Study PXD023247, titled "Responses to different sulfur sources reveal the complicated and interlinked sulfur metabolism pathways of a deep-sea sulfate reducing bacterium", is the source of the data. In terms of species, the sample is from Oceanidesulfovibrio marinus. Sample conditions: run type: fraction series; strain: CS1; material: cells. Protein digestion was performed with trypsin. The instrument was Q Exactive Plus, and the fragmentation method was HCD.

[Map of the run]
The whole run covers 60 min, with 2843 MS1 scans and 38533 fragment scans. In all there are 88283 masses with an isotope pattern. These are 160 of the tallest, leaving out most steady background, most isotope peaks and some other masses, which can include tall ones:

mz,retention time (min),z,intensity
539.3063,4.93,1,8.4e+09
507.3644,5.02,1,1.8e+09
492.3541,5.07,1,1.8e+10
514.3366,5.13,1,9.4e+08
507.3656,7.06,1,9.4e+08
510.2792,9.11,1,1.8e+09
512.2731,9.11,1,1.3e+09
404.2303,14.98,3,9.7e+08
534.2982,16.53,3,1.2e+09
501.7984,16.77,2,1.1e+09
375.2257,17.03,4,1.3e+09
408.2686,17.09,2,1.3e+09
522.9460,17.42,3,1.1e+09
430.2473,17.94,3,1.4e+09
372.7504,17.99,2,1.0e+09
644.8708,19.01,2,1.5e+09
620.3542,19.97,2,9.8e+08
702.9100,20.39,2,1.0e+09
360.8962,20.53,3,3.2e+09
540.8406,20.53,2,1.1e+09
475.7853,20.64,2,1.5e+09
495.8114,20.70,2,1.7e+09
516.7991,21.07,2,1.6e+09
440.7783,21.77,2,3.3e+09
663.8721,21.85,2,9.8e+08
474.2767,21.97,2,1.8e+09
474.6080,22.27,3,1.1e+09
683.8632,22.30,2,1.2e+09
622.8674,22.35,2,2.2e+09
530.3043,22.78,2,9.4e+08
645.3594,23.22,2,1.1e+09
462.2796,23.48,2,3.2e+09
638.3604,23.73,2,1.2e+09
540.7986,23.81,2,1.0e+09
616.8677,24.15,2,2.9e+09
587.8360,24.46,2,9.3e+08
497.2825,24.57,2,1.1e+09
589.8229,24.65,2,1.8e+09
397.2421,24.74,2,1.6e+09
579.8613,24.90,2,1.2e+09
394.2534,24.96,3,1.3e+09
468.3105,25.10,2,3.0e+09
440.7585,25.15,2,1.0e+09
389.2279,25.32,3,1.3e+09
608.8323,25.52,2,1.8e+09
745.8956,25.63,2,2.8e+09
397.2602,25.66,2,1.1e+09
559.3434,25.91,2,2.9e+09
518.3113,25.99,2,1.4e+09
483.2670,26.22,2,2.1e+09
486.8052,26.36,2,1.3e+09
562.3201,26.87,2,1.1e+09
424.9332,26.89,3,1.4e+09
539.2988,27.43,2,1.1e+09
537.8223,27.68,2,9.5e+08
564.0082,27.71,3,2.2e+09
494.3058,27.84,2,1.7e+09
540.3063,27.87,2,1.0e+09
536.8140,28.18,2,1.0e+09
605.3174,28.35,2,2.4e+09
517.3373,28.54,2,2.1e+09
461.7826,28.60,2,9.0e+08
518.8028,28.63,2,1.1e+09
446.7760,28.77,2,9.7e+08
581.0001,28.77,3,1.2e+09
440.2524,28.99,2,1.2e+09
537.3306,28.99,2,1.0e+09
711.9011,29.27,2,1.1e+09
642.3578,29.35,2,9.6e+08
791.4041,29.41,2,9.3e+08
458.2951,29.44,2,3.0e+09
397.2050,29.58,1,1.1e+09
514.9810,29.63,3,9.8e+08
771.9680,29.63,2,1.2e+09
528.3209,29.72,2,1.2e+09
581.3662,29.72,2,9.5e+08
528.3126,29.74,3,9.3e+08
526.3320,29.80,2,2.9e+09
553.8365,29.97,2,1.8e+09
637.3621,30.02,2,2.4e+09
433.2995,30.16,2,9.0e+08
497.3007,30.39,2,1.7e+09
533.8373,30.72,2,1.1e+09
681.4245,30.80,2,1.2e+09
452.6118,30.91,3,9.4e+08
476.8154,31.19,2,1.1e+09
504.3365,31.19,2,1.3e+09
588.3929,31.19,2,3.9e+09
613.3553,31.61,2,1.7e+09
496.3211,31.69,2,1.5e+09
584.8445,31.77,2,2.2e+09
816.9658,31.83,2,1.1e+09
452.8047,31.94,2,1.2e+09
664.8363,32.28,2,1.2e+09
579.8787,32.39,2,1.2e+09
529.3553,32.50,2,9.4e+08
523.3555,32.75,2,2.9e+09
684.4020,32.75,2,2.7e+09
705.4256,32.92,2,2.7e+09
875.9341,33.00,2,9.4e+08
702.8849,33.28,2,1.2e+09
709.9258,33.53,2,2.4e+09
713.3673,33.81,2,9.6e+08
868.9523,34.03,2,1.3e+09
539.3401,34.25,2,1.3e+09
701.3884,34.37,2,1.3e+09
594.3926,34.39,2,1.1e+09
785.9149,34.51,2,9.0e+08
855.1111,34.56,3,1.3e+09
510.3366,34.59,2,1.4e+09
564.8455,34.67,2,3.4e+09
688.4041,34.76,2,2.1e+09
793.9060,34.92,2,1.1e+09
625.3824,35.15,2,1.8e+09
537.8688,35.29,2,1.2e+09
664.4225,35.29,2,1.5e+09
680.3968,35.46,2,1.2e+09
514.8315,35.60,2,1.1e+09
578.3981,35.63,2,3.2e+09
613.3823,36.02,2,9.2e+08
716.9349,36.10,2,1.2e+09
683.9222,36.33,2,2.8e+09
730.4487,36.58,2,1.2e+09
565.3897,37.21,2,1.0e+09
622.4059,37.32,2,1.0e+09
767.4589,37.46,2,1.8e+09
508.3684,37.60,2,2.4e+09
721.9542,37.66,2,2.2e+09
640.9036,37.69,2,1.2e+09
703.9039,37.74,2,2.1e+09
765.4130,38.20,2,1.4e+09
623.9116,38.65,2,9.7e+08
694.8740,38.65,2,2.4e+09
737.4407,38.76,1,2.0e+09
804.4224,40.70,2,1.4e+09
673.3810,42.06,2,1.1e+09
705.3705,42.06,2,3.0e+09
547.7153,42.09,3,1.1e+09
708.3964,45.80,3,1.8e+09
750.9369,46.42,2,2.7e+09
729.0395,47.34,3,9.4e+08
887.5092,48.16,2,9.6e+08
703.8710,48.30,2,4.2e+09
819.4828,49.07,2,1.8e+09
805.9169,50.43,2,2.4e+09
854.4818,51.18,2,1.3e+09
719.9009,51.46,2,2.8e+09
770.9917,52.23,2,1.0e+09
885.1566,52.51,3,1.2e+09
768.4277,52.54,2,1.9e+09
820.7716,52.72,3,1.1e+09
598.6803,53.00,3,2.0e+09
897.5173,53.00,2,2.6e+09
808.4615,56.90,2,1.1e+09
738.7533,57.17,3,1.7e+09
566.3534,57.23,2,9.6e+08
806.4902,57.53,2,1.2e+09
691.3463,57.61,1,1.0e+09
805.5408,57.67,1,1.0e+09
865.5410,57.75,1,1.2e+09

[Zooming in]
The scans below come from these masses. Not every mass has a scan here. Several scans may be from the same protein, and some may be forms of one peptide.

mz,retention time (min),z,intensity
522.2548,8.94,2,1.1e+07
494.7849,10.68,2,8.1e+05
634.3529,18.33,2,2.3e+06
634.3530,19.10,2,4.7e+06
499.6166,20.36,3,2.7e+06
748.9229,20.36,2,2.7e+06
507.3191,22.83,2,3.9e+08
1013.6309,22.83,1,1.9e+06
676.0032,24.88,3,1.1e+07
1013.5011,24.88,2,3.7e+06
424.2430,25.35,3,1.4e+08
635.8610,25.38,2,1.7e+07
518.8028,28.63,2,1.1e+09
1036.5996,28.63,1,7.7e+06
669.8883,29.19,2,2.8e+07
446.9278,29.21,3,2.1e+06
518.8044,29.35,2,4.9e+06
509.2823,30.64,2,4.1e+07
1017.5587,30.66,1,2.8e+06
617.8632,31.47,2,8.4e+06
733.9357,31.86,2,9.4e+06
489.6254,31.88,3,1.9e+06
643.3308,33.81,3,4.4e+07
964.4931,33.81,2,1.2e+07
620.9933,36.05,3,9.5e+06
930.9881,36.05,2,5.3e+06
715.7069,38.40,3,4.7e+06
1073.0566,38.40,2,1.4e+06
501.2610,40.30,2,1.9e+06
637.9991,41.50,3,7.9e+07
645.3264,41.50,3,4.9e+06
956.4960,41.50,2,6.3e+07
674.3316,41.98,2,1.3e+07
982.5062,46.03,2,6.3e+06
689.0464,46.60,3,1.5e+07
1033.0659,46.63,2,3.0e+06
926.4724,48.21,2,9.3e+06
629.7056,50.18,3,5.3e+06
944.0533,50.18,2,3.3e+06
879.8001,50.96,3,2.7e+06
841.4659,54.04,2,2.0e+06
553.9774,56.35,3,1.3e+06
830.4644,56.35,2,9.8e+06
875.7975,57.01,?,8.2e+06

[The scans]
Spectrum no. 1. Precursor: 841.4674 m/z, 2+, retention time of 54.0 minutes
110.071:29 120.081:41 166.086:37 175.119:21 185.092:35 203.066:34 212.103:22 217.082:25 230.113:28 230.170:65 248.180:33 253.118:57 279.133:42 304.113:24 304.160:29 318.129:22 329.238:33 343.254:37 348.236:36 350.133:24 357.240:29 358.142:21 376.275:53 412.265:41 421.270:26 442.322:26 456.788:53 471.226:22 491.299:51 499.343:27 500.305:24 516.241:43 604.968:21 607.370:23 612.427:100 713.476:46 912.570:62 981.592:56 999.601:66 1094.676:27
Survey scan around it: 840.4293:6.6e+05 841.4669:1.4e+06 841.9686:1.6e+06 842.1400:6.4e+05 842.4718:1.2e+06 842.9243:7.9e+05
Annotated peaks: no assignments
Rank 1: unassigned

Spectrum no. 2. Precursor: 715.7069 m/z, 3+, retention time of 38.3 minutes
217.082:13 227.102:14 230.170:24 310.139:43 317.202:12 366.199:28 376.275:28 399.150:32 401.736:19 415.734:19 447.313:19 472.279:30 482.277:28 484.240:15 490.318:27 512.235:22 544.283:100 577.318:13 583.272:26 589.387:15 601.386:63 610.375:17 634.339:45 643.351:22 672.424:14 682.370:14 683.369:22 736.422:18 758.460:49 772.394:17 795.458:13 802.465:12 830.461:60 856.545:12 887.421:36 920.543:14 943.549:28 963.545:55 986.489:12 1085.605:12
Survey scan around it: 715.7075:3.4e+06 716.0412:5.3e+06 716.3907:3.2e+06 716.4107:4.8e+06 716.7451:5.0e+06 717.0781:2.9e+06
Annotated peaks: 230.170 cleaved tag, 317.202 b1, 544.283 y6, 577.318 b3, 634.339 b4, 643.351 y7, 772.394 y8, 802.465 a6, 830.461 b6, 887.421 y9, 943.549 b7, 986.489 y10
Rank 1: [TMT6plex]-SPYGPVITDVDEVPSAGGR
Assignment confidence: 0.99
Source protein: Penicillin acylase family protein (E8L03_04975, A0ABX6NDS6)
Probably co-isolated: [TMT6plex]-SIGIGTPETVPAGQYAK[TMT6plex] [z=3] - 376.275 y1, 447.313 y2, 610.375 y3, 758.460 b6, 795.458 y5, 963.545 y7, 1085.605 b9

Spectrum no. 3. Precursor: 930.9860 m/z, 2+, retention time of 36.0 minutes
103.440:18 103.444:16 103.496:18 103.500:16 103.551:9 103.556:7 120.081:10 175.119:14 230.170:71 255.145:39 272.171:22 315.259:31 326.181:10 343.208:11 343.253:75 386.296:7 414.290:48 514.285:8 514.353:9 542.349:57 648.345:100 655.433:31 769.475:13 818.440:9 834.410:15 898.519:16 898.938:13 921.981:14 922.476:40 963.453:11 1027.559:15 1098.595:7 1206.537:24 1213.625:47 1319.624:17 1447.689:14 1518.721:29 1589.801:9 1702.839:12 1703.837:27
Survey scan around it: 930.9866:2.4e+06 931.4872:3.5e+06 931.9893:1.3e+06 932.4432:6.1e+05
Annotated peaks: 120.081 imm F, 175.119 y1, 230.170 cleaved tag, 255.145 y2-NH3, 272.171 y2, 315.259 a1, 326.181 y3-NH3, 343.208 y3, 343.253 b1, 386.296 a2, 414.290 b2, 514.353 a3, 542.349 b3, 648.345 y6, 655.433 b4, 769.475 b5, 834.410 y8, 898.519 b6, 921.981 parent-H2O^2, 922.476 parent-NH3^2, 963.453 y9, 1027.559 b7, 1098.595 b8, 1206.537 y11, 1213.625 b9, 1319.624 y12, 1447.689 y13, 1518.721 y14, 1589.801 b13
Rank 1: [TMT6plex]-LAQINEEADFSAAPR
Assignment confidence: 0.99
Source protein: Penicillin acylase family protein (E8L03_04975, A0ABX6NDS6)

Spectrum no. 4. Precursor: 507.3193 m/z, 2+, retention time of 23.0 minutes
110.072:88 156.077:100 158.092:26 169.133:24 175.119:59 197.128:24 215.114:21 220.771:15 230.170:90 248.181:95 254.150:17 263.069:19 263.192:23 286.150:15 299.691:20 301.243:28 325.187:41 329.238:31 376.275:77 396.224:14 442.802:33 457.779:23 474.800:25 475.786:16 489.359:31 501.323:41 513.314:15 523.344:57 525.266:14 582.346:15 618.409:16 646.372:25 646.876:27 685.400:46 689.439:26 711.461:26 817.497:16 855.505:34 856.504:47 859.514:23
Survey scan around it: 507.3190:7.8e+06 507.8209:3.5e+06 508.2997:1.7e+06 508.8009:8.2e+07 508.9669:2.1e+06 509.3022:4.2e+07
Annotated peaks: 158.092 y1-NH3, 175.119 y1, 215.114 y2-NH3, 230.170 cleaved tag, 286.150 y3-NH3, 301.243 a1, 329.238 b1, 501.323 b3, 513.314 y5, 685.400 y7, 711.461 b5
Rank 1: [TMT6plex]-VTAPLAGR
Assignment confidence: 0.99
Source protein: Efflux RND transporter periplasmic adaptor subunit (DQK91_15645, A0A6P1ZHR5)

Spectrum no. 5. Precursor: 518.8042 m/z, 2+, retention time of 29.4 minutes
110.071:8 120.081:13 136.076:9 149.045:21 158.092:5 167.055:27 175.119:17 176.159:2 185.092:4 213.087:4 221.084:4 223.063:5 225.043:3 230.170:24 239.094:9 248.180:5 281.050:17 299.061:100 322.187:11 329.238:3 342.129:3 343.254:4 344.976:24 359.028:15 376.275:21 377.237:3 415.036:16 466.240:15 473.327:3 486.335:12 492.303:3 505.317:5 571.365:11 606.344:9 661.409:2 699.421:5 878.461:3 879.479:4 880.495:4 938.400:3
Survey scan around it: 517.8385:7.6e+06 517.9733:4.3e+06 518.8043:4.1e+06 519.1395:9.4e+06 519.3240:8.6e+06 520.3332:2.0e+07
Annotated peaks: 136.076 imm Y, 158.092 y1-NH3, 175.119 y1, 230.170 cleaved tag, 343.254 b1, 466.240 y4, 571.365 b3, 699.421 b5
Rank 1: [TMT6plex]-LLDAGYR
Assignment confidence: 0.90
Source protein: NADH-quinone oxidoreductase subunit C (DQK91_08935, A0A6P1ZKU9)

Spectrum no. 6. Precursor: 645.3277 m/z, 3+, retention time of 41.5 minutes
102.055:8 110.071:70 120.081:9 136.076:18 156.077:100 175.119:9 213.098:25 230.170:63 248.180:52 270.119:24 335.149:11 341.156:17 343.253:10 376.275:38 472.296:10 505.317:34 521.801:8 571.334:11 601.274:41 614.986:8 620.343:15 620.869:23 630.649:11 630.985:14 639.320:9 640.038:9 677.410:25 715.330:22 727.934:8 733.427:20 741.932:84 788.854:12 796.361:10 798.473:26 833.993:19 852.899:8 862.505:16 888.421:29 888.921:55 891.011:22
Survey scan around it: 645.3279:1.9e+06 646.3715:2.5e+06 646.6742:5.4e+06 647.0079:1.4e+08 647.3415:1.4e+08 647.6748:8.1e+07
Annotated peaks: 102.055 imm E, 230.170 cleaved tag, 343.253 b1, 376.275 y1, 472.296 b2, 505.317 y2, 620.343 y3, 639.320 parent-H2O^3, 733.427 y4, 796.361 y11^2
Rank 1: [TMT6plex]-LETMTC[Carbamidomethyl]VDLDEK[TMT6plex] + a sodium ion in place of a proton (+21.982 Da) (site open)
Assignment confidence: 0.40
Source protein: NADH-quinone oxidoreductase subunit C (DQK91_08935, A0A6P1ZKU9), if the peptide is right

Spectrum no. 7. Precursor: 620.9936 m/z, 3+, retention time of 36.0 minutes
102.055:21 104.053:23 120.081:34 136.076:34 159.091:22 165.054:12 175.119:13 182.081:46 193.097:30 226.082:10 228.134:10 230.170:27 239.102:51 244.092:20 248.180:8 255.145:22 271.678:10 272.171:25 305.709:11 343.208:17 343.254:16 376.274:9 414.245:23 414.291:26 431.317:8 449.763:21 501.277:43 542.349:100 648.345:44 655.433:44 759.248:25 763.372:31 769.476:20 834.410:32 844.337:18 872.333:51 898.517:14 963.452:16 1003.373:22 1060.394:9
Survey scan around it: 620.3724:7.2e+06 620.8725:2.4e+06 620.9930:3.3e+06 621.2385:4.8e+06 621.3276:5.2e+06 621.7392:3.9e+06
Same neutral mass as scan 3, at another charge and at about the same time. The peaks in common include scan 3's b5, b6, y1, y2, y3, y6, y8 and y9.
Annotated peaks: 102.055 imm E, 120.081 imm F, 175.119 y1, 226.082 int. NE-H2O, 228.134 int. IN, 230.170 cleaved tag, 244.092 int. NE, 255.145 y2-NH3, 272.171 y2, 343.208 y3, 343.254 b1, 414.245 y4, 414.291 b2, 501.277 y5, 542.349 b3, 648.345 y6, 655.433 b4, 763.372 y7, 769.476 b5, 834.410 y8, 898.517 b6, 963.452 y9
Rank 1: [TMT6plex]-LAQINEEADFSAAPR
Assignment confidence: 0.99
Source protein: Penicillin acylase family protein (E8L03_04975, A0ABX6NDS6)

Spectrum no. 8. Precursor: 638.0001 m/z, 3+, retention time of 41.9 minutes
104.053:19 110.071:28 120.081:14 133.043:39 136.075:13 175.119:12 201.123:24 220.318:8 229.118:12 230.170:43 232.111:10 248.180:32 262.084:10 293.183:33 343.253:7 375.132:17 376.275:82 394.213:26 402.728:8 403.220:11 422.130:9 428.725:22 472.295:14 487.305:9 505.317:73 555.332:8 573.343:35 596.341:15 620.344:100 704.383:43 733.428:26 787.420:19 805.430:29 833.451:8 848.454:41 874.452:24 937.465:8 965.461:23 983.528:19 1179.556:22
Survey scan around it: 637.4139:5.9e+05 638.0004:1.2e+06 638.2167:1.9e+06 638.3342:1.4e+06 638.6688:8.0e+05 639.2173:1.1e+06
Annotated peaks: 104.053 imm M, 133.043 imm C(cam), 201.123 int. DL-CO, 229.118 int. DL, 230.170 cleaved tag, 262.084 int. TC[Carbamidomethyl], 343.253 b1, 375.132 int. C[Carbamidomethyl]VD, 376.275 y1, 472.295 b2, 487.305 y2-H2O, 505.317 y2, 555.332 b3-H2O, 573.343 b3, 620.344 y3, 704.383 b4, 733.428 y4, 787.420 b5-H2O, 805.430 b5, 848.454 y5, 937.465 a6, 965.461 b6, 1179.556 b8
Rank 1: [TMT6plex]-LETMTC[Carbamidomethyl]VDLDEK[TMT6plex]
Assignment confidence: 0.99
Source protein: NADH-quinone oxidoreductase subunit C (DQK91_08935, A0A6P1ZKU9)

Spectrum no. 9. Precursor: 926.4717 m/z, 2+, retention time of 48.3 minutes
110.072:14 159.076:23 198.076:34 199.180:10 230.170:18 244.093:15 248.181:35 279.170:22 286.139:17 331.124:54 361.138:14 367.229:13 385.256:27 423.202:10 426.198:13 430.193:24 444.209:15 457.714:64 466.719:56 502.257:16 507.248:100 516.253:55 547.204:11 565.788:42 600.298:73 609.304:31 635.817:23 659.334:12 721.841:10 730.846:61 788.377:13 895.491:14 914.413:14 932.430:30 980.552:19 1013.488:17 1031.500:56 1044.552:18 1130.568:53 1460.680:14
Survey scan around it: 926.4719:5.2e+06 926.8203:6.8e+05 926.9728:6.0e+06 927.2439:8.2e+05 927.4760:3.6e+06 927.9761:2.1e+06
Annotated peaks: 110.072 imm H, 159.076 int. SA, 230.170 cleaved tag, 244.093 int. AGD, 279.170 y2, 286.139 int. GDL, 331.124 int. SAGD, 367.229 b1, 507.248 b7-H2O^2, 516.253 b7^2, 565.788 b8^2, 600.298 b9-H2O^2, 609.304 b9^2, 635.817 b10-H2O^2, 659.334 b3, 721.841 b12-H2O^2, 730.846 b12^2, 788.377 b4, 914.413 b6-H2O, 932.430 b6, 1013.488 b7-H2O, 1031.500 b7, 1130.568 b8, 1460.680 b12
Rank 1: [TMT6plex]-HYEEGSVVSAGDLLF
Assignment confidence: 0.99
Source protein: Efflux RND transporter periplasmic adaptor subunit (DQK91_15645, A0A6P1ZHR5)

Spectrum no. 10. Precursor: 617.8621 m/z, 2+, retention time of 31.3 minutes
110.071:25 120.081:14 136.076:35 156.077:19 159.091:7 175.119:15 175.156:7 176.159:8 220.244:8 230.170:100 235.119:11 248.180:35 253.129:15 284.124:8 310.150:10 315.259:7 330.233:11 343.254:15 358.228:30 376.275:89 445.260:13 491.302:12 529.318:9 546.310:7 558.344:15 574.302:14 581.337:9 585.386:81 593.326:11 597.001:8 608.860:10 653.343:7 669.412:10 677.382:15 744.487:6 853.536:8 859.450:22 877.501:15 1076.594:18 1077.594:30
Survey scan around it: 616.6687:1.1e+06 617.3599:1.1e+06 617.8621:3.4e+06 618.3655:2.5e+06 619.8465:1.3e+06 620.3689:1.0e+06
Annotated peaks: 159.091 imm W, 230.170 cleaved tag, 330.233 a2, 358.228 b2, 376.275 y1, 445.260 b3, 491.302 y2, 558.344 b4, 608.860 parent-H2O^2, 677.382 y3, 859.450 b6, 877.501 y5
Rank 1: [TMT6plex]-AGSLWDK[TMT6plex]
Assignment confidence: 0.98
Source protein: Nitrilase (E8L03_09590, A0ABX6NGA2)

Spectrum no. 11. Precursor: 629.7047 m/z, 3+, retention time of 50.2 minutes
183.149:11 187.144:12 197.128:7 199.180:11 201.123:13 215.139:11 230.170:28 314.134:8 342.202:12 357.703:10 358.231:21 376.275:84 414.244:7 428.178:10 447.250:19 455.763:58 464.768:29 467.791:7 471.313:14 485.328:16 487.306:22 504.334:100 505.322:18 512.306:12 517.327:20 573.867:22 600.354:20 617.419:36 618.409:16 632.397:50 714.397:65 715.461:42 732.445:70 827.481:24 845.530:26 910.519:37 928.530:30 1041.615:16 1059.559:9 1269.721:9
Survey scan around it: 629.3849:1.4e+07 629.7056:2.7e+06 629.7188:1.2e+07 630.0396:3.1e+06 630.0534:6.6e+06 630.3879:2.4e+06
Annotated peaks: 230.170 cleaved tag, 314.134 int. PTD, 358.231 y4^2, 376.275 y1, 428.178 int. PTDN, 485.328 b3, 487.306 y2-H2O, 505.322 y2, 618.409 y3, 632.397 b4, 715.461 y4, 1059.559 b8, 1269.721 b10
Rank 1: [TMT6plex]-IAAFPTDNLPLEK[TMT6plex]
Assignment confidence: 0.99
Source protein: Penicillin acylase family protein (E8L03_04975, A0ABX6NDS6)

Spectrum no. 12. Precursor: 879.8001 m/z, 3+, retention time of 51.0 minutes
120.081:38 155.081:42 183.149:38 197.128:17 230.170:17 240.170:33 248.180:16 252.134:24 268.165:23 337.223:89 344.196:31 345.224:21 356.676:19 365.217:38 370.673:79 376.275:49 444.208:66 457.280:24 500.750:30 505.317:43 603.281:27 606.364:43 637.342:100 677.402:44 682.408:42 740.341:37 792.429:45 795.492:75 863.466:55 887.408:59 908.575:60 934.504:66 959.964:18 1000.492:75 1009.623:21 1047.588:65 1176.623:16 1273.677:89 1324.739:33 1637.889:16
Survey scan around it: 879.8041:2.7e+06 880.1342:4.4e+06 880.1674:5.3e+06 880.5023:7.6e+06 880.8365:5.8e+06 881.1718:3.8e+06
Annotated peaks: 120.081 imm F, 230.170 cleaved tag, 252.134 int. PGP, 268.165 int. IPG, 345.224 y3, 365.217 int. IPGP, 370.673 b4^2, 444.208 b5^2, 500.750 b6^2, 603.281 b3, 637.342 y11^2, 740.341 b4, 887.408 b5, 1000.492 b6, 1176.623 y10, 1273.677 y11, 1637.889 y15
Rank 1: [TMT6plex]-EEDHFIPGPIPPTVYEIEGIR
Assignment confidence: 0.90
Source protein: Nitrilase (E8L03_09590, A0ABX6NGA2)

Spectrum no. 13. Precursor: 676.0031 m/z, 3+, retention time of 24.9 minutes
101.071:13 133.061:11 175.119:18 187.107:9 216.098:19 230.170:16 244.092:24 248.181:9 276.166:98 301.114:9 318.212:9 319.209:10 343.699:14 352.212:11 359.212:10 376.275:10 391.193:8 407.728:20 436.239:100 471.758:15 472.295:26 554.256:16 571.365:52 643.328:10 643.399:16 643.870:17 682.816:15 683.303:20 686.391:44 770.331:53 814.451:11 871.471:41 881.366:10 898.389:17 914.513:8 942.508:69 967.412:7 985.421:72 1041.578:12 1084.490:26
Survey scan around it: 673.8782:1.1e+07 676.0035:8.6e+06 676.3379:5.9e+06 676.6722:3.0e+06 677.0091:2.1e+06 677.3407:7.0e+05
Annotated peaks: 101.071 imm Q, 175.119 y1, 187.107 int. VS, 216.098 int. SQ, 230.170 cleaved tag, 244.092 int. DQ, 276.166 y2, 301.114 int. DQG, 359.212 b1, 391.193 y3, 472.295 b2, 554.256 y4, 571.365 b3, 683.303 y5, 686.391 b4, 770.331 y6, 814.451 b5, 871.471 b6, 881.366 y7-NH3, 898.389 y7, 914.513 a7, 942.508 b7, 967.412 y8-H2O, 985.421 y8, 1041.578 b8, 1084.490 y9
Rank 1: [TMT6plex]-ELVDQGAVSQSEYDTR
Assignment confidence: 0.99
Source protein: Efflux RND transporter periplasmic adaptor subunit (DQK91_15645, A0A6P1ZHR5)

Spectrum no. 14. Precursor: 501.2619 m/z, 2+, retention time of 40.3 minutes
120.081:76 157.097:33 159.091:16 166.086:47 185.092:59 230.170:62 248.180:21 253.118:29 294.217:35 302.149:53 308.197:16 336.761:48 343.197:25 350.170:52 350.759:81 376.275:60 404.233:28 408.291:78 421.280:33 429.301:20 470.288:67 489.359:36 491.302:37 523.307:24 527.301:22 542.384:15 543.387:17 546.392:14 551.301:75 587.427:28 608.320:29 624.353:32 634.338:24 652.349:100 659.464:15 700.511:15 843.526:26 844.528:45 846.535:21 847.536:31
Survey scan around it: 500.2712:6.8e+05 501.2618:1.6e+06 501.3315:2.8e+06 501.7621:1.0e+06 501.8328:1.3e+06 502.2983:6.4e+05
Annotated peaks: 120.081 imm F, 166.086 y1, 230.170 cleaved tag, 253.118 y2, 350.170 y3, 404.233 b2, 523.307 a3, 551.301 b3, 624.353 a4, 634.338 b4-H2O, 652.349 b4
Rank 1: [TMT6plex]-SSFTPSF
Assignment confidence: 0.98
Source protein: Efflux RND transporter periplasmic adaptor subunit (DQK91_15645, A0A6P1ZHR5)

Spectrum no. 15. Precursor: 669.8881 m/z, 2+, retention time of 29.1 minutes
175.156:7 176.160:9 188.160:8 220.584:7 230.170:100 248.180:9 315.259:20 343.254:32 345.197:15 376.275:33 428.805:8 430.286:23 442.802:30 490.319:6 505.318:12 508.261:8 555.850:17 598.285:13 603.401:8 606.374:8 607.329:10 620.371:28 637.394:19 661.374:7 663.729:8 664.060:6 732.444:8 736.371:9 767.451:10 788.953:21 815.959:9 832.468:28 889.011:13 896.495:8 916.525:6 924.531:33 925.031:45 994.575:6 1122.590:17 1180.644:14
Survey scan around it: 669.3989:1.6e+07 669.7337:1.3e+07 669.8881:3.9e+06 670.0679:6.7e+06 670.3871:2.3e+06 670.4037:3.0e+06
Annotated peaks: 230.170 cleaved tag, 345.197 b1, 376.275 y1, 490.319 y2, 508.261 b2, 603.401 y3, 607.329 b3, 661.374 parent-NH3^2, 732.444 y4, 736.371 b4, 994.575 y6
Rank 1: [TMT6plex]-DYVELNK[TMT6plex]
Assignment confidence: 0.99
Source protein: Cytochrome C (DQK91_01685, A0A6P1ZQ25)

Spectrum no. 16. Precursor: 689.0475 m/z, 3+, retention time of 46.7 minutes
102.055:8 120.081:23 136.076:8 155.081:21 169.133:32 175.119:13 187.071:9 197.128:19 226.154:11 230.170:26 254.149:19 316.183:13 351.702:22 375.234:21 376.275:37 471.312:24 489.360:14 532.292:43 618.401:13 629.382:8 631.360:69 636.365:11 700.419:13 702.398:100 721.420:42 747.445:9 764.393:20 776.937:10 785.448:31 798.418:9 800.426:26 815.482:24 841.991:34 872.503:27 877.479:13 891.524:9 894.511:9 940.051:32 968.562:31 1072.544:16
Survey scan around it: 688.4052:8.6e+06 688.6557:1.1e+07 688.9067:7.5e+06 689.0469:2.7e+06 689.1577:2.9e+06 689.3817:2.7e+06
Annotated peaks: 102.055 imm E, 120.081 imm F, 230.170 cleaved tag, 376.275 y1, 489.360 y2, 618.401 y3, 629.382 b4, 700.419 b5, 747.445 y4, 877.479 y5-NH3, 894.511 y5, 1072.544 b9
Rank 1: [TMT6plex]-LSQAAGEADVFEEIK[TMT6plex]
Assignment confidence: 0.98
Source protein: Penicillin acylase family protein (E8L03_04975, A0ABX6NDS6)
Probably co-isolated: [TMT6plex]-SSGAVAIGPVLQGLNK[TMT6plex]PVNDLSR [z=4] - 175.119 y1, 375.234 y3, 532.292 b4, 631.360 b5, 702.398 b6, 800.426 y7, 815.482 b7, 872.503 b8

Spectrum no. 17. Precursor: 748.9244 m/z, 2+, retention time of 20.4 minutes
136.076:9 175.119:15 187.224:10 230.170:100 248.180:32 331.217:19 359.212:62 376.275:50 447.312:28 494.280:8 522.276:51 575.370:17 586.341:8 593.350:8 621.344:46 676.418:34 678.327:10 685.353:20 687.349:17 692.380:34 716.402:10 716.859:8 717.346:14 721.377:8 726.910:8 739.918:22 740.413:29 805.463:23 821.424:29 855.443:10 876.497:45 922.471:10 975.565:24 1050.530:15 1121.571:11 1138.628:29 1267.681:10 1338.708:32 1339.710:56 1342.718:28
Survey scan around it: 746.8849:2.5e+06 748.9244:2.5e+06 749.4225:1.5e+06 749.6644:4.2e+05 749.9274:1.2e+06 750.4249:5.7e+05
Annotated peaks: 136.076 imm Y, 230.170 cleaved tag, 331.217 a1, 359.212 b1, 376.275 y1, 447.312 y2, 494.280 a2, 522.276 b2, 575.370 y3, 593.350 a3, 621.344 b3, 676.418 y4, 692.380 b4, 739.918 parent-H2O^2, 740.413 parent-NH3^2, 805.463 y5, 821.424 b5, 876.497 y6, 922.471 b6, 975.565 y7, 1050.530 b7, 1121.571 b8, 1138.628 y8
Rank 1: [TMT6plex]-EYVAETQAK[TMT6plex]
Assignment confidence: 0.99
Source protein: Efflux RND transporter periplasmic adaptor subunit (DQK91_15645, A0A6P1ZHR5)

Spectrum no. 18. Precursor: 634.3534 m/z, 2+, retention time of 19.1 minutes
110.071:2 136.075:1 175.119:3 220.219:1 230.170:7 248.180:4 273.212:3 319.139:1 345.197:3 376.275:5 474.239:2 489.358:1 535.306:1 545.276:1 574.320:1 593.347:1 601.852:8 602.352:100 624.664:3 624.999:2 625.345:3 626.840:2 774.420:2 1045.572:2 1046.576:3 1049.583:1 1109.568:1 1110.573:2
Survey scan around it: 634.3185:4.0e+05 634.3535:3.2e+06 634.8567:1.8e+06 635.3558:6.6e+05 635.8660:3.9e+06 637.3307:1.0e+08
Annotated peaks: 230.170 cleaved tag, 345.197 b1, 376.275 y1, 474.239 b2, 489.358 y2, 545.276 b3, 602.352 parent-CH4SO^2, 625.345 parent-H2O^2
Rank 1: [TMT6plex]-DEASM[Oxidation]IK[TMT6plex]
Assignment confidence: 0.90
Source protein: Efflux RND transporter periplasmic adaptor subunit (DQK91_15645, A0A6P1ZHR5)

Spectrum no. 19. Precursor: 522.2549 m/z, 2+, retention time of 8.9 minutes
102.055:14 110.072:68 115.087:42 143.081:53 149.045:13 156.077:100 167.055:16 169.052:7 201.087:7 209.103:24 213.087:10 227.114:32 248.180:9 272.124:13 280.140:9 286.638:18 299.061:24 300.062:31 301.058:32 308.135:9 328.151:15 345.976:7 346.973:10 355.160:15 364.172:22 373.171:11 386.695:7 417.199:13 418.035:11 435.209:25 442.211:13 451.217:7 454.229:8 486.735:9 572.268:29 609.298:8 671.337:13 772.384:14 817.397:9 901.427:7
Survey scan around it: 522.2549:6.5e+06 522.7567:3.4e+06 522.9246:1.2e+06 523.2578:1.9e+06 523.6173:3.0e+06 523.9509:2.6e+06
Annotated peaks: no assignments
Rank 1: unassigned

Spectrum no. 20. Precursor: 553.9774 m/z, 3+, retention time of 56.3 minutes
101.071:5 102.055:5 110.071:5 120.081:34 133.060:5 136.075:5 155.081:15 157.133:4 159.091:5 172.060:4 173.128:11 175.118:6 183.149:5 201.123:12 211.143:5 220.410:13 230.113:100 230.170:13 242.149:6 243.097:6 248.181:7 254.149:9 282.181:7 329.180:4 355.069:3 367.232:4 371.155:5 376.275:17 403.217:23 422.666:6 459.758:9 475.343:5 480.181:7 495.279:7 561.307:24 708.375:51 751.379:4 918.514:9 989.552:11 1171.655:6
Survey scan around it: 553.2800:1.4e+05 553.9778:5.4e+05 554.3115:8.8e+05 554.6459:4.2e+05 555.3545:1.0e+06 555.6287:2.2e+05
Annotated peaks: 101.071 imm Q, 102.055 imm E, 120.081 imm F, 133.060 y2, 155.081 int. PG, 173.128 int. IS-CO, 183.149 int. PL-CO, 201.123 int. IS, 211.143 int. PL, 230.113 y3, 230.170 cleaved tag, 242.149 int. LQ, 282.181 int. PLA, 329.180 int. SLQ, 561.307 b3, 708.375 b4, 918.514 b6, 989.552 b7, 1171.655 b9-H2O
Rank 1: [TMT6plex]-TTEFPLAISLQPGG
Assignment confidence: 0.90
Source protein: Penicillin acylase family protein (E8L03_04975, A0ABX6NDS6)

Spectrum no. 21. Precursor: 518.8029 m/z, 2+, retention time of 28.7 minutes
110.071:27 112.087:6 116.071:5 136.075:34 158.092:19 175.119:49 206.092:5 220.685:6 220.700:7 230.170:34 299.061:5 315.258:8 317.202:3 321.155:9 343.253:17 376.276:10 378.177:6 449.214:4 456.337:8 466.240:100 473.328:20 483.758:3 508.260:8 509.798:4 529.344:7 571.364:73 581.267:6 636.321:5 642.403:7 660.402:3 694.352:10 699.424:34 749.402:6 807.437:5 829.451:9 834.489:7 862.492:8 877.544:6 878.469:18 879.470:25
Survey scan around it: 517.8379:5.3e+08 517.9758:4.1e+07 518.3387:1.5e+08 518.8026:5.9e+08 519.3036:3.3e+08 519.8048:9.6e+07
Same precursor as scan 5. Recurring here: scan 5's b1, b3, b5, y1 and y4.
Annotated peaks: 112.087 imm R-NH3, 136.075 imm Y, 158.092 y1-NH3, 175.119 y1, 230.170 cleaved tag, 315.258 a1, 321.155 y2-NH3, 343.253 b1, 378.177 y3-NH3, 449.214 y4-NH3, 456.337 b2, 466.240 y4, 509.798 parent-H2O^2, 571.364 b3, 581.267 y5, 642.403 b4, 694.352 y6, 699.424 b5, 834.489 a6, 862.492 b6
Rank 1: [TMT6plex]-LLDAGYR
Assignment confidence: 0.99
Source protein: NADH-quinone oxidoreductase subunit C (DQK91_08935, A0A6P1ZKU9)

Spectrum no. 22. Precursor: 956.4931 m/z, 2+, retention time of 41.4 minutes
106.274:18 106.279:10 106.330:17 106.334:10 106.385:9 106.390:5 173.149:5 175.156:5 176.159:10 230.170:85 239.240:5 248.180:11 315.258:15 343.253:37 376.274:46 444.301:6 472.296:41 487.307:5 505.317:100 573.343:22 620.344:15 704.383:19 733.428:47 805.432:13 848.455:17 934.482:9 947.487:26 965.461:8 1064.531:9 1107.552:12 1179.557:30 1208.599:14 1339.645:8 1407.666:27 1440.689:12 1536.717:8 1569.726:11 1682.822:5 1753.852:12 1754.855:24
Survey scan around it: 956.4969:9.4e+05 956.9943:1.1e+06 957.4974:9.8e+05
Same neutral mass as scan 8, at another charge. Recurring here: that scan's b5, b6, b8, y1, y2, y3, y4 and y5.
Annotated peaks: 230.170 cleaved tag, 315.258 a1, 343.253 b1, 376.274 y1, 444.301 a2, 472.296 b2, 487.307 y2-H2O, 505.317 y2, 573.343 b3, 620.344 y3, 704.383 b4, 733.428 y4, 805.432 b5, 848.455 y5, 947.487 parent-H2O^2, 965.461 b6, 1064.531 b7, 1107.552 y7, 1179.557 b8, 1208.599 y8, 1339.645 y9, 1407.666 b10, 1440.689 y10, 1536.717 b11, 1569.726 y11
Rank 1: [TMT6plex]-LETMTC[Carbamidomethyl]VDLDEK[TMT6plex]
Assignment confidence: 0.99
Source protein: NADH-quinone oxidoreductase subunit C (DQK91_08935, A0A6P1ZKU9)

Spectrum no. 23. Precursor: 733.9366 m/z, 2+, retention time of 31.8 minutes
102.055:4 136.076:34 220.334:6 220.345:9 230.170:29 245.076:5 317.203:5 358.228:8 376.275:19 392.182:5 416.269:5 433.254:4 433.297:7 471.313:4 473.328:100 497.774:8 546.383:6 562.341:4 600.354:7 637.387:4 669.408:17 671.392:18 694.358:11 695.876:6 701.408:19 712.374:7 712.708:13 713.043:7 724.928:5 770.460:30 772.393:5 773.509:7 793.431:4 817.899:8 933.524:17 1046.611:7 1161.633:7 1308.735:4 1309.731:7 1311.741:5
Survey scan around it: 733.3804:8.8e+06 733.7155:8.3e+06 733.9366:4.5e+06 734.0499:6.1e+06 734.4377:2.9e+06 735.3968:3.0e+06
Annotated peaks: 136.076 imm Y, 230.170 cleaved tag, 317.203 b1, 376.275 y1, 416.269 b2, 546.383 y3, 694.358 b4, 724.928 parent-H2O^2, 773.509 y5, 793.431 b5
Rank 1: [TMT6plex]-SVYDVQGIK[TMT6plex]
Assignment confidence: 0.99
Source protein: Efflux RND transporter periplasmic adaptor subunit (DQK91_15645, A0A6P1ZHR5)

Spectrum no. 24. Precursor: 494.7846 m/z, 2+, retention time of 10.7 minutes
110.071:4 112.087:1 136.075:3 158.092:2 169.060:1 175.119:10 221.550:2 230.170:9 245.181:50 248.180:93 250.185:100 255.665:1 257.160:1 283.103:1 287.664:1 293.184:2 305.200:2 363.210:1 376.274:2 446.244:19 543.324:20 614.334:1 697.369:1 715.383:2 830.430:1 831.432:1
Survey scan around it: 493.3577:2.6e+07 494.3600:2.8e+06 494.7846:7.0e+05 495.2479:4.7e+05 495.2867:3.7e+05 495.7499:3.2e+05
Annotated peaks: 112.087 imm R-NH3, 158.092 y1-NH3, 175.119 y1, 230.170 cleaved tag, 257.160 y2-NH3, 446.244 b2, 543.324 y5, 614.334 b4, 697.369 b5-H2O, 715.383 b5
Rank 1: [TMT6plex]-TDPATVR
Assignment confidence: 0.99
Source protein: Penicillin acylase family protein (E8L03_04975, A0ABX6NDS6)

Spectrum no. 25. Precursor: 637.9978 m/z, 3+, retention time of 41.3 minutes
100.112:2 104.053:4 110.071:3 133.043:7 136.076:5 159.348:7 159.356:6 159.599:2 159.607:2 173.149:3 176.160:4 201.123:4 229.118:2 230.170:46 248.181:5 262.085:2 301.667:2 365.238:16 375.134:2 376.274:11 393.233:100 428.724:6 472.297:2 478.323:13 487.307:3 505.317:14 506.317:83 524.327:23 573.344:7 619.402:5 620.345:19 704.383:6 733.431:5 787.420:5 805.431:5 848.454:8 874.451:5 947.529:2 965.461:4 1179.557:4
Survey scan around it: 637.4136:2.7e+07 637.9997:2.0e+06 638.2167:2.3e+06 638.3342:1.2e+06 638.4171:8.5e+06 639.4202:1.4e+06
The same neutral mass as scan 22, at another charge and at about the same time. Recurring here: that scan's b5, b6, b8, y1, y2, y3, y4 and y5.
Annotated peaks: 104.053 imm M, 133.043 imm C(cam), 230.170 cleaved tag, 301.667 y3-H2O^2, 375.134 int. C[Carbamidomethyl]VD, 376.274 y1, 472.297 b2, 487.307 y2-H2O, 505.317 y2, 573.344 b3, 620.345 y3, 704.383 b4, 733.431 y4, 787.420 b5-H2O, 805.431 b5, 848.454 y5, 947.529 y6, 965.461 b6, 1179.557 b8
Rank 1: [TMT6plex]-LETMTC[Carbamidomethyl]VDLDEK[TMT6plex]
Assignment confidence: 0.99
Source protein: NADH-quinone oxidoreductase subunit C (DQK91_08935, A0A6P1ZKU9)

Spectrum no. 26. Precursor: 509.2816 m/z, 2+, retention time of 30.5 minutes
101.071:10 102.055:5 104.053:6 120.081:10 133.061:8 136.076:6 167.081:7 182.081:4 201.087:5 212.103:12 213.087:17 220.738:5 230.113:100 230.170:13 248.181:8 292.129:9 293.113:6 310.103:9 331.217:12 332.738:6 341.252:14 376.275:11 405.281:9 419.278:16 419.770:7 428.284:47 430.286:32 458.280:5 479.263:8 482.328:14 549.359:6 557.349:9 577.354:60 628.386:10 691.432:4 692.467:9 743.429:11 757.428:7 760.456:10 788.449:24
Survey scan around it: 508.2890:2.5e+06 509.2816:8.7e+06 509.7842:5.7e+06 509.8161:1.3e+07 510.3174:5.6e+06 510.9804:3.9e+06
Annotated peaks: 120.081 imm F, 133.061 y1, 212.103 y2-H2O, 213.087 y2-NH3, 230.113 y2, 230.170 cleaved tag, 331.217 b1, 430.286 b2, 549.359 a3, 577.354 b3, 760.456 a5, 788.449 b5
Rank 1: [TMT6plex]-TVFPNPN
Assignment confidence: 0.98
Source protein: Efflux RND transporter periplasmic adaptor subunit (DQK91_15645, A0A6P1ZHR5)

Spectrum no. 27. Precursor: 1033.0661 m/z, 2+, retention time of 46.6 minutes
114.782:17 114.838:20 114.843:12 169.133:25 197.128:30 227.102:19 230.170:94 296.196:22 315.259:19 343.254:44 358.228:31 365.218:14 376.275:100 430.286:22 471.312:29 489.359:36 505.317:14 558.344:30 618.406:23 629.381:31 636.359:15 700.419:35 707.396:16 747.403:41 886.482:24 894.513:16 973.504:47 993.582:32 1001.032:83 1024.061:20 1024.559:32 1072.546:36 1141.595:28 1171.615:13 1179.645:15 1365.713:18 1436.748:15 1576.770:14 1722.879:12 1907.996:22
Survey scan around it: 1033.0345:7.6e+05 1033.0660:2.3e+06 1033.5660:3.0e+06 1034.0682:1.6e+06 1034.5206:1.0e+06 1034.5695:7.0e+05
Same neutral mass as scan 16, in a different charge state and at about the same time. Shared peaks include scan 16's b4, b5, b9, y1, y2, y3 and y5.
Annotated peaks: 230.170 cleaved tag, 315.259 a1, 343.254 b1, 376.275 y1, 430.286 b2, 489.359 y2, 558.344 b3, 618.406 y3, 629.381 b4, 700.419 b5, 886.482 b7, 894.513 y5, 993.582 y6, 1024.061 parent-H2O^2, 1024.559 parent-NH3^2, 1072.546 b9, 1171.615 b10, 1179.645 y8, 1365.713 y10, 1436.748 y11, 1576.770 b13, 1722.879 y14
Rank 1: [TMT6plex]-LSQAAGEADVFEEIK[TMT6plex]
Assignment confidence: 0.99
Source protein: Penicillin acylase family protein (E8L03_04975, A0ABX6NDS6)

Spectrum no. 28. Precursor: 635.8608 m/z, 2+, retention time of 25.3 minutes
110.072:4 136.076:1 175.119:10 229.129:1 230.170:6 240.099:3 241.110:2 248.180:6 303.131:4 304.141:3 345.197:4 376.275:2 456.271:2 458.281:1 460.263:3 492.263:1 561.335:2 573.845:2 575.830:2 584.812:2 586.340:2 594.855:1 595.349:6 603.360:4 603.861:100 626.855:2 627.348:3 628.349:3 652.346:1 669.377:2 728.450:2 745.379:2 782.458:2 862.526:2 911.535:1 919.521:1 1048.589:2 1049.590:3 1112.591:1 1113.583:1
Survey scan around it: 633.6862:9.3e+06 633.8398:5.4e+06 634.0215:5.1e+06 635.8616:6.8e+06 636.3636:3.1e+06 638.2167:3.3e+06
Annotated peaks: 110.072 imm H, 175.119 y1, 230.170 cleaved tag, 345.197 b1, 458.281 b2, 492.263 b6^2, 586.340 b3, 603.861 parent-CH4SO^2, 626.855 parent-H2O^2, 627.348 parent-NH3^2, 669.377 b4-CH4SO, 782.458 b5-CH4SO, 862.526 y7-CH4SO, 919.521 b6-CH4SO
Rank 1: [TMT6plex]-DLQM[Oxidation]IHLR
Assignment confidence: 0.90
Source protein: NADH-quinone oxidoreductase subunit C (DQK91_08935, A0A6P1ZKU9)

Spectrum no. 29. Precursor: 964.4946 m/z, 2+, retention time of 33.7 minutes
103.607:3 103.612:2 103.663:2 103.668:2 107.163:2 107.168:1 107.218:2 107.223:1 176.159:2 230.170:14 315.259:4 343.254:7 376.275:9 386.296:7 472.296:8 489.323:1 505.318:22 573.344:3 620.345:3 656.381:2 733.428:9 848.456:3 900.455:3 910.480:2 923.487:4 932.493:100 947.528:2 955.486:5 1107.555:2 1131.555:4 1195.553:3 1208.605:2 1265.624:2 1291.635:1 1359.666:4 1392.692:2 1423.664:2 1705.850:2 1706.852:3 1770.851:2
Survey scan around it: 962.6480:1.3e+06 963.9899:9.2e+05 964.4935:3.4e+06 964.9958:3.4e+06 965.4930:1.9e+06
Against scan 8, this peptide measures about 16.00 Da heavier. The peaks in common include scan 8's b1, b2, b3, y1, y2, y3, y4 and y5. Moved by the same mass: that scan's b8 to 1195.553.
Annotated peaks: 230.170 cleaved tag, 315.259 a1, 343.254 b1, 376.275 y1, 472.296 b2, 505.318 y2, 573.344 b3, 620.345 y3, 656.381 b4-CH4SO, 733.428 y4, 848.456 y5, 932.493 parent-CH4SO^2, 947.528 y6, 955.486 parent-H2O^2, 1107.555 y7, 1131.555 b8-CH4SO, 1195.553 b8, 1208.605 y8, 1291.635 y9-CH4SO, 1359.666 b10-CH4SO, 1392.692 y10-CH4SO, 1423.664 b10
Rank 1: [TMT6plex]-LETM[Oxidation]TC[Carbamidomethyl]VDLDEK[TMT6plex]
Assignment confidence: 0.99
Source protein: NADH-quinone oxidoreductase subunit C (DQK91_08935, A0A6P1ZKU9)

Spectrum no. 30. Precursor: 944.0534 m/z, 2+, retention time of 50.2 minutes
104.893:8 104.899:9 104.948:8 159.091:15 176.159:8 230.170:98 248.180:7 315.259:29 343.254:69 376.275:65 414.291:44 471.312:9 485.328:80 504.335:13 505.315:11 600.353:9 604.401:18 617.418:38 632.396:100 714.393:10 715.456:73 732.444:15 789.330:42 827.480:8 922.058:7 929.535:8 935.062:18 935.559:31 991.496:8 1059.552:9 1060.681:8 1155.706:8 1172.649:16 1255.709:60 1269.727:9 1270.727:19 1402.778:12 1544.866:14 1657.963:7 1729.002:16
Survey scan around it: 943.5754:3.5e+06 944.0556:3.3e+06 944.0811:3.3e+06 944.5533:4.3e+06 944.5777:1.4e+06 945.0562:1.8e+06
Same neutral mass as scan 11, in a different charge state and at about the same time. Shared peaks include that scan's b3, b4, y1, y2 and y4.
Annotated peaks: 230.170 cleaved tag, 315.259 a1, 343.254 b1, 376.275 y1, 414.291 b2, 485.328 b3, 505.315 y2, 604.401 a4, 632.396 b4, 715.456 y4, 1172.649 b9, 1255.709 y9, 1402.778 y10
Rank 1: [TMT6plex]-IAAFPTDNLPLEK[TMT6plex]
Assignment confidence: 0.99
Source protein: Penicillin acylase family protein (E8L03_04975, A0ABX6NDS6)

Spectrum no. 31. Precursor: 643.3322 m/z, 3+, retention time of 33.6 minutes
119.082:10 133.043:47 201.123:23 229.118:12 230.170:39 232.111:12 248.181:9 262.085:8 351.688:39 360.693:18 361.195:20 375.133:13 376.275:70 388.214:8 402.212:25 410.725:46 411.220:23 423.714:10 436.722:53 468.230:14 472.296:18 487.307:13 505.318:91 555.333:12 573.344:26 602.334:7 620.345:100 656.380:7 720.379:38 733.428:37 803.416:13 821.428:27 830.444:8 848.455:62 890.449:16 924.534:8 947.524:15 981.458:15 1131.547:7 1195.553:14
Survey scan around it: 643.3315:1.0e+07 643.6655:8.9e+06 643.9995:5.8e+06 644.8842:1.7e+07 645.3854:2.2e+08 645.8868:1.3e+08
The same neutral mass as scan 29, at another charge and at about the same time. Shared peaks include that scan's b3, b8, y1, y2, y3, y4, y5 and y6.
Annotated peaks: 133.043 imm C(cam), 201.123 int. DL-CO, 229.118 int. DL, 230.170 cleaved tag, 262.085 int. TC[Carbamidomethyl], 375.133 int. C[Carbamidomethyl]VD, 376.275 y1, 472.296 b2, 487.307 y2-H2O, 505.318 y2, 555.333 b3-H2O, 573.344 b3, 602.334 y3-H2O, 620.345 y3, 656.380 b4-CH4SO, 720.379 b4, 733.428 y4, 803.416 b5-H2O, 821.428 b5, 830.444 y5-H2O, 848.455 y5, 947.524 y6, 981.458 b6, 1131.547 b8-CH4SO, 1195.553 b8
Rank 1: [TMT6plex]-LETM[Oxidation]TC[Carbamidomethyl]VDLDEK[TMT6plex]
Assignment confidence: 0.99
Source protein: NADH-quinone oxidoreductase subunit C (DQK91_08935, A0A6P1ZKU9)

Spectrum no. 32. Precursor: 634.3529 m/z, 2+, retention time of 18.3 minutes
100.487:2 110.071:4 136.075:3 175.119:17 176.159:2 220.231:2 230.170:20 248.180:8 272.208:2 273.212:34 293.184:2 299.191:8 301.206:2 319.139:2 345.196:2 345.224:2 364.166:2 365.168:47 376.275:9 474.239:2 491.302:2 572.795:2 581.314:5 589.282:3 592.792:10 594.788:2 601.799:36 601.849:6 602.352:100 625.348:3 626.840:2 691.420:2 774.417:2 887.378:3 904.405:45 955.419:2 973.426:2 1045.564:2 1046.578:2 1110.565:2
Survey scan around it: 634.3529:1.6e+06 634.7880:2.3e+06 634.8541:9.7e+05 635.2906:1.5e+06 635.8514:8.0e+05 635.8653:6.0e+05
The same precursor as scan 18. Shared peaks include scan 18's b1, b2 and y1.
Annotated peaks: 230.170 cleaved tag, 345.196 b1, 376.275 y1, 474.239 b2, 602.352 parent-CH4SO^2, 625.348 parent-H2O^2
Rank 1: [TMT6plex]-DEASM[Oxidation]IK[TMT6plex]
Assignment confidence: 0.90
Source protein: Efflux RND transporter periplasmic adaptor subunit (DQK91_15645, A0A6P1ZHR5)

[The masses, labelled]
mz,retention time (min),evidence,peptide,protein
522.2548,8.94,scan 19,no label,-
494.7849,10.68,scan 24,[TMT6plex]-TDPATVR,Penicillin acylase family protein (A0ABX6NDS6)
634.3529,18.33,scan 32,[TMT6plex]-DEASM[Oxidation]IK[TMT6plex],Efflux RND transporter periplasmic adaptor subunit (A0A6P1ZHR5)
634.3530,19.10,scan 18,[TMT6plex]-DEASM[Oxidation]IK[TMT6plex],Efflux RND transporter periplasmic adaptor subunit (A0A6P1ZHR5)
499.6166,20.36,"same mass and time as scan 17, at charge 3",[TMT6plex]-EYVAETQAK[TMT6plex],Efflux RND transporter periplasmic adaptor subunit (A0A6P1ZHR5)
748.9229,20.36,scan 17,[TMT6plex]-EYVAETQAK[TMT6plex],Efflux RND transporter periplasmic adaptor subunit (A0A6P1ZHR5)
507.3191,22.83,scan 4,[TMT6plex]-VTAPLAGR,Efflux RND transporter periplasmic adaptor subunit (A0A6P1ZHR5)
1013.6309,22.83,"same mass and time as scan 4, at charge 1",[TMT6plex]-VTAPLAGR,Efflux RND transporter periplasmic adaptor subunit (A0A6P1ZHR5)
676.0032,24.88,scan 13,[TMT6plex]-ELVDQGAVSQSEYDTR,Efflux RND transporter periplasmic adaptor subunit (A0A6P1ZHR5)
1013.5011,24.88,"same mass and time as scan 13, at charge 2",[TMT6plex]-ELVDQGAVSQSEYDTR,Efflux RND transporter periplasmic adaptor subunit (A0A6P1ZHR5)
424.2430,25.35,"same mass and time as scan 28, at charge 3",[TMT6plex]-DLQM[Oxidation]IHLR,NADH-quinone oxidoreductase subunit C (A0A6P1ZKU9)
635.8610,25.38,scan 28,[TMT6plex]-DLQM[Oxidation]IHLR,NADH-quinone oxidoreductase subunit C (A0A6P1ZKU9)
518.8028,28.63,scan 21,[TMT6plex]-LLDAGYR,NADH-quinone oxidoreductase subunit C (A0A6P1ZKU9)
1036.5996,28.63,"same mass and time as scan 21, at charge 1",[TMT6plex]-LLDAGYR,NADH-quinone oxidoreductase subunit C (A0A6P1ZKU9)
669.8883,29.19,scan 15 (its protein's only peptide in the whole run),[TMT6plex]-DYVELNK[TMT6plex],Cytochrome C (A0A6P1ZQ25) (rests on one peptide)
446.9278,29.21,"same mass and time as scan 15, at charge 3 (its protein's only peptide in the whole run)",[TMT6plex]-DYVELNK[TMT6plex],Cytochrome C (A0A6P1ZQ25) (rests on one peptide)
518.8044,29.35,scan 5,[TMT6plex]-LLDAGYR,NADH-quinone oxidoreductase subunit C (A0A6P1ZKU9)
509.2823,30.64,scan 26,[TMT6plex]-TVFPNPN,Efflux RND transporter periplasmic adaptor subunit (A0A6P1ZHR5)
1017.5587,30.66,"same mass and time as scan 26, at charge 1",[TMT6plex]-TVFPNPN,Efflux RND transporter periplasmic adaptor subunit (A0A6P1ZHR5)
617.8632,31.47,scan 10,[TMT6plex]-AGSLWDK[TMT6plex],Nitrilase (A0ABX6NGA2)
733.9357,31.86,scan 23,[TMT6plex]-SVYDVQGIK[TMT6plex],Efflux RND transporter periplasmic adaptor subunit (A0A6P1ZHR5)
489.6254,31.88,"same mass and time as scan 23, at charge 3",[TMT6plex]-SVYDVQGIK[TMT6plex],Efflux RND transporter periplasmic adaptor subunit (A0A6P1ZHR5)
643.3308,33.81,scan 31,[TMT6plex]-LETM[Oxidation]TC[Carbamidomethyl]VDLDEK[TMT6plex],NADH-quinone oxidoreductase subunit C (A0A6P1ZKU9)
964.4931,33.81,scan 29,[TMT6plex]-LETM[Oxidation]TC[Carbamidomethyl]VDLDEK[TMT6plex],NADH-quinone oxidoreductase subunit C (A0A6P1ZKU9)
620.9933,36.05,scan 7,[TMT6plex]-LAQINEEADFSAAPR,Penicillin acylase family protein (A0ABX6NDS6)
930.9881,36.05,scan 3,[TMT6plex]-LAQINEEADFSAAPR,Penicillin acylase family protein (A0ABX6NDS6)
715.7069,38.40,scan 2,[TMT6plex]-SPYGPVITDVDEVPSAGGR,Penicillin acylase family protein (A0ABX6NDS6)
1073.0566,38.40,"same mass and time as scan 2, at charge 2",[TMT6plex]-SPYGPVITDVDEVPSAGGR,Penicillin acylase family protein (A0ABX6NDS6)
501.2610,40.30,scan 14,[TMT6plex]-SSFTPSF,Efflux RND transporter periplasmic adaptor subunit (A0A6P1ZHR5)
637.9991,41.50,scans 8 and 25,[TMT6plex]-LETMTC[Carbamidomethyl]VDLDEK[TMT6plex],NADH-quinone oxidoreductase subunit C (A0A6P1ZKU9)
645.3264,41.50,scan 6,[TMT6plex]-LETMTC[Carbamidomethyl]VDLDEK[TMT6plex] with a sodium ion in place of a proton (+21.982 Da) (unlocalised) (only a guess),"NADH-quinone oxidoreductase subunit C (A0A6P1ZKU9), if the peptide is right"
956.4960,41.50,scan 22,[TMT6plex]-LETMTC[Carbamidomethyl]VDLDEK[TMT6plex],NADH-quinone oxidoreductase subunit C (A0A6P1ZKU9)
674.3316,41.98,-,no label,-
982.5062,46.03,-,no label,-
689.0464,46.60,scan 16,[TMT6plex]-LSQAAGEADVFEEIK[TMT6plex],Penicillin acylase family protein (A0ABX6NDS6)
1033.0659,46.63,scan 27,[TMT6plex]-LSQAAGEADVFEEIK[TMT6plex],Penicillin acylase family protein (A0ABX6NDS6)
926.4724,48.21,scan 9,[TMT6plex]-HYEEGSVVSAGDLLF,Efflux RND transporter periplasmic adaptor subunit (A0A6P1ZHR5)
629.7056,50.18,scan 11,[TMT6plex]-IAAFPTDNLPLEK[TMT6plex],Penicillin acylase family protein (A0ABX6NDS6)
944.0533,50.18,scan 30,[TMT6plex]-IAAFPTDNLPLEK[TMT6plex],Penicillin acylase family protein (A0ABX6NDS6)
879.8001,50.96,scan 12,[TMT6plex]-EEDHFIPGPIPPTVYEIEGIR,Nitrilase (A0ABX6NGA2)
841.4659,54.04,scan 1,no label,-
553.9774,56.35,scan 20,[TMT6plex]-TTEFPLAISLQPGG,Penicillin acylase family protein (A0ABX6NDS6)
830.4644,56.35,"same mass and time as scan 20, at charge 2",[TMT6plex]-TTEFPLAISLQPGG,Penicillin acylase family protein (A0ABX6NDS6)
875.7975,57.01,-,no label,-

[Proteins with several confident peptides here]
- Scans 2, 3, 7, 11, 16, 20, 24, 27 and 30: 6 peptides of Penicillin acylase family protein (E8L03_04975, A0ABX6NDS6). These scans cover residues 40-52, 354-372, 536-550, 586-600, 616-622 and 750-763 of its 763 residues.
- Scans 4, 9, 13, 14, 17, 18, 23, 26 and 32: 8 peptides of Efflux RND transporter periplasmic adaptor subunit (DQK91_15645, A0A6P1ZHR5). These scans cover residues 69-77, 94-108, 129-135, 145-160, 190-197, 248-254, 288-294 and 322-330 of its 420 residues.
- Scans 5, 8, 21, 22, 25, 28, 29 and 31: 3 peptides of NADH-quinone oxidoreductase subunit C (DQK91_08935, A0A6P1ZKU9). These scans cover residues 22-40 and 51-58 of its 124 residues. Scan 6 may belong here too.
- Scans 10 and 12: 2 peptides of Nitrilase (E8L03_09590, A0ABX6NGA2). These scans cover residues 83-89 and 123-143 of its 269 residues.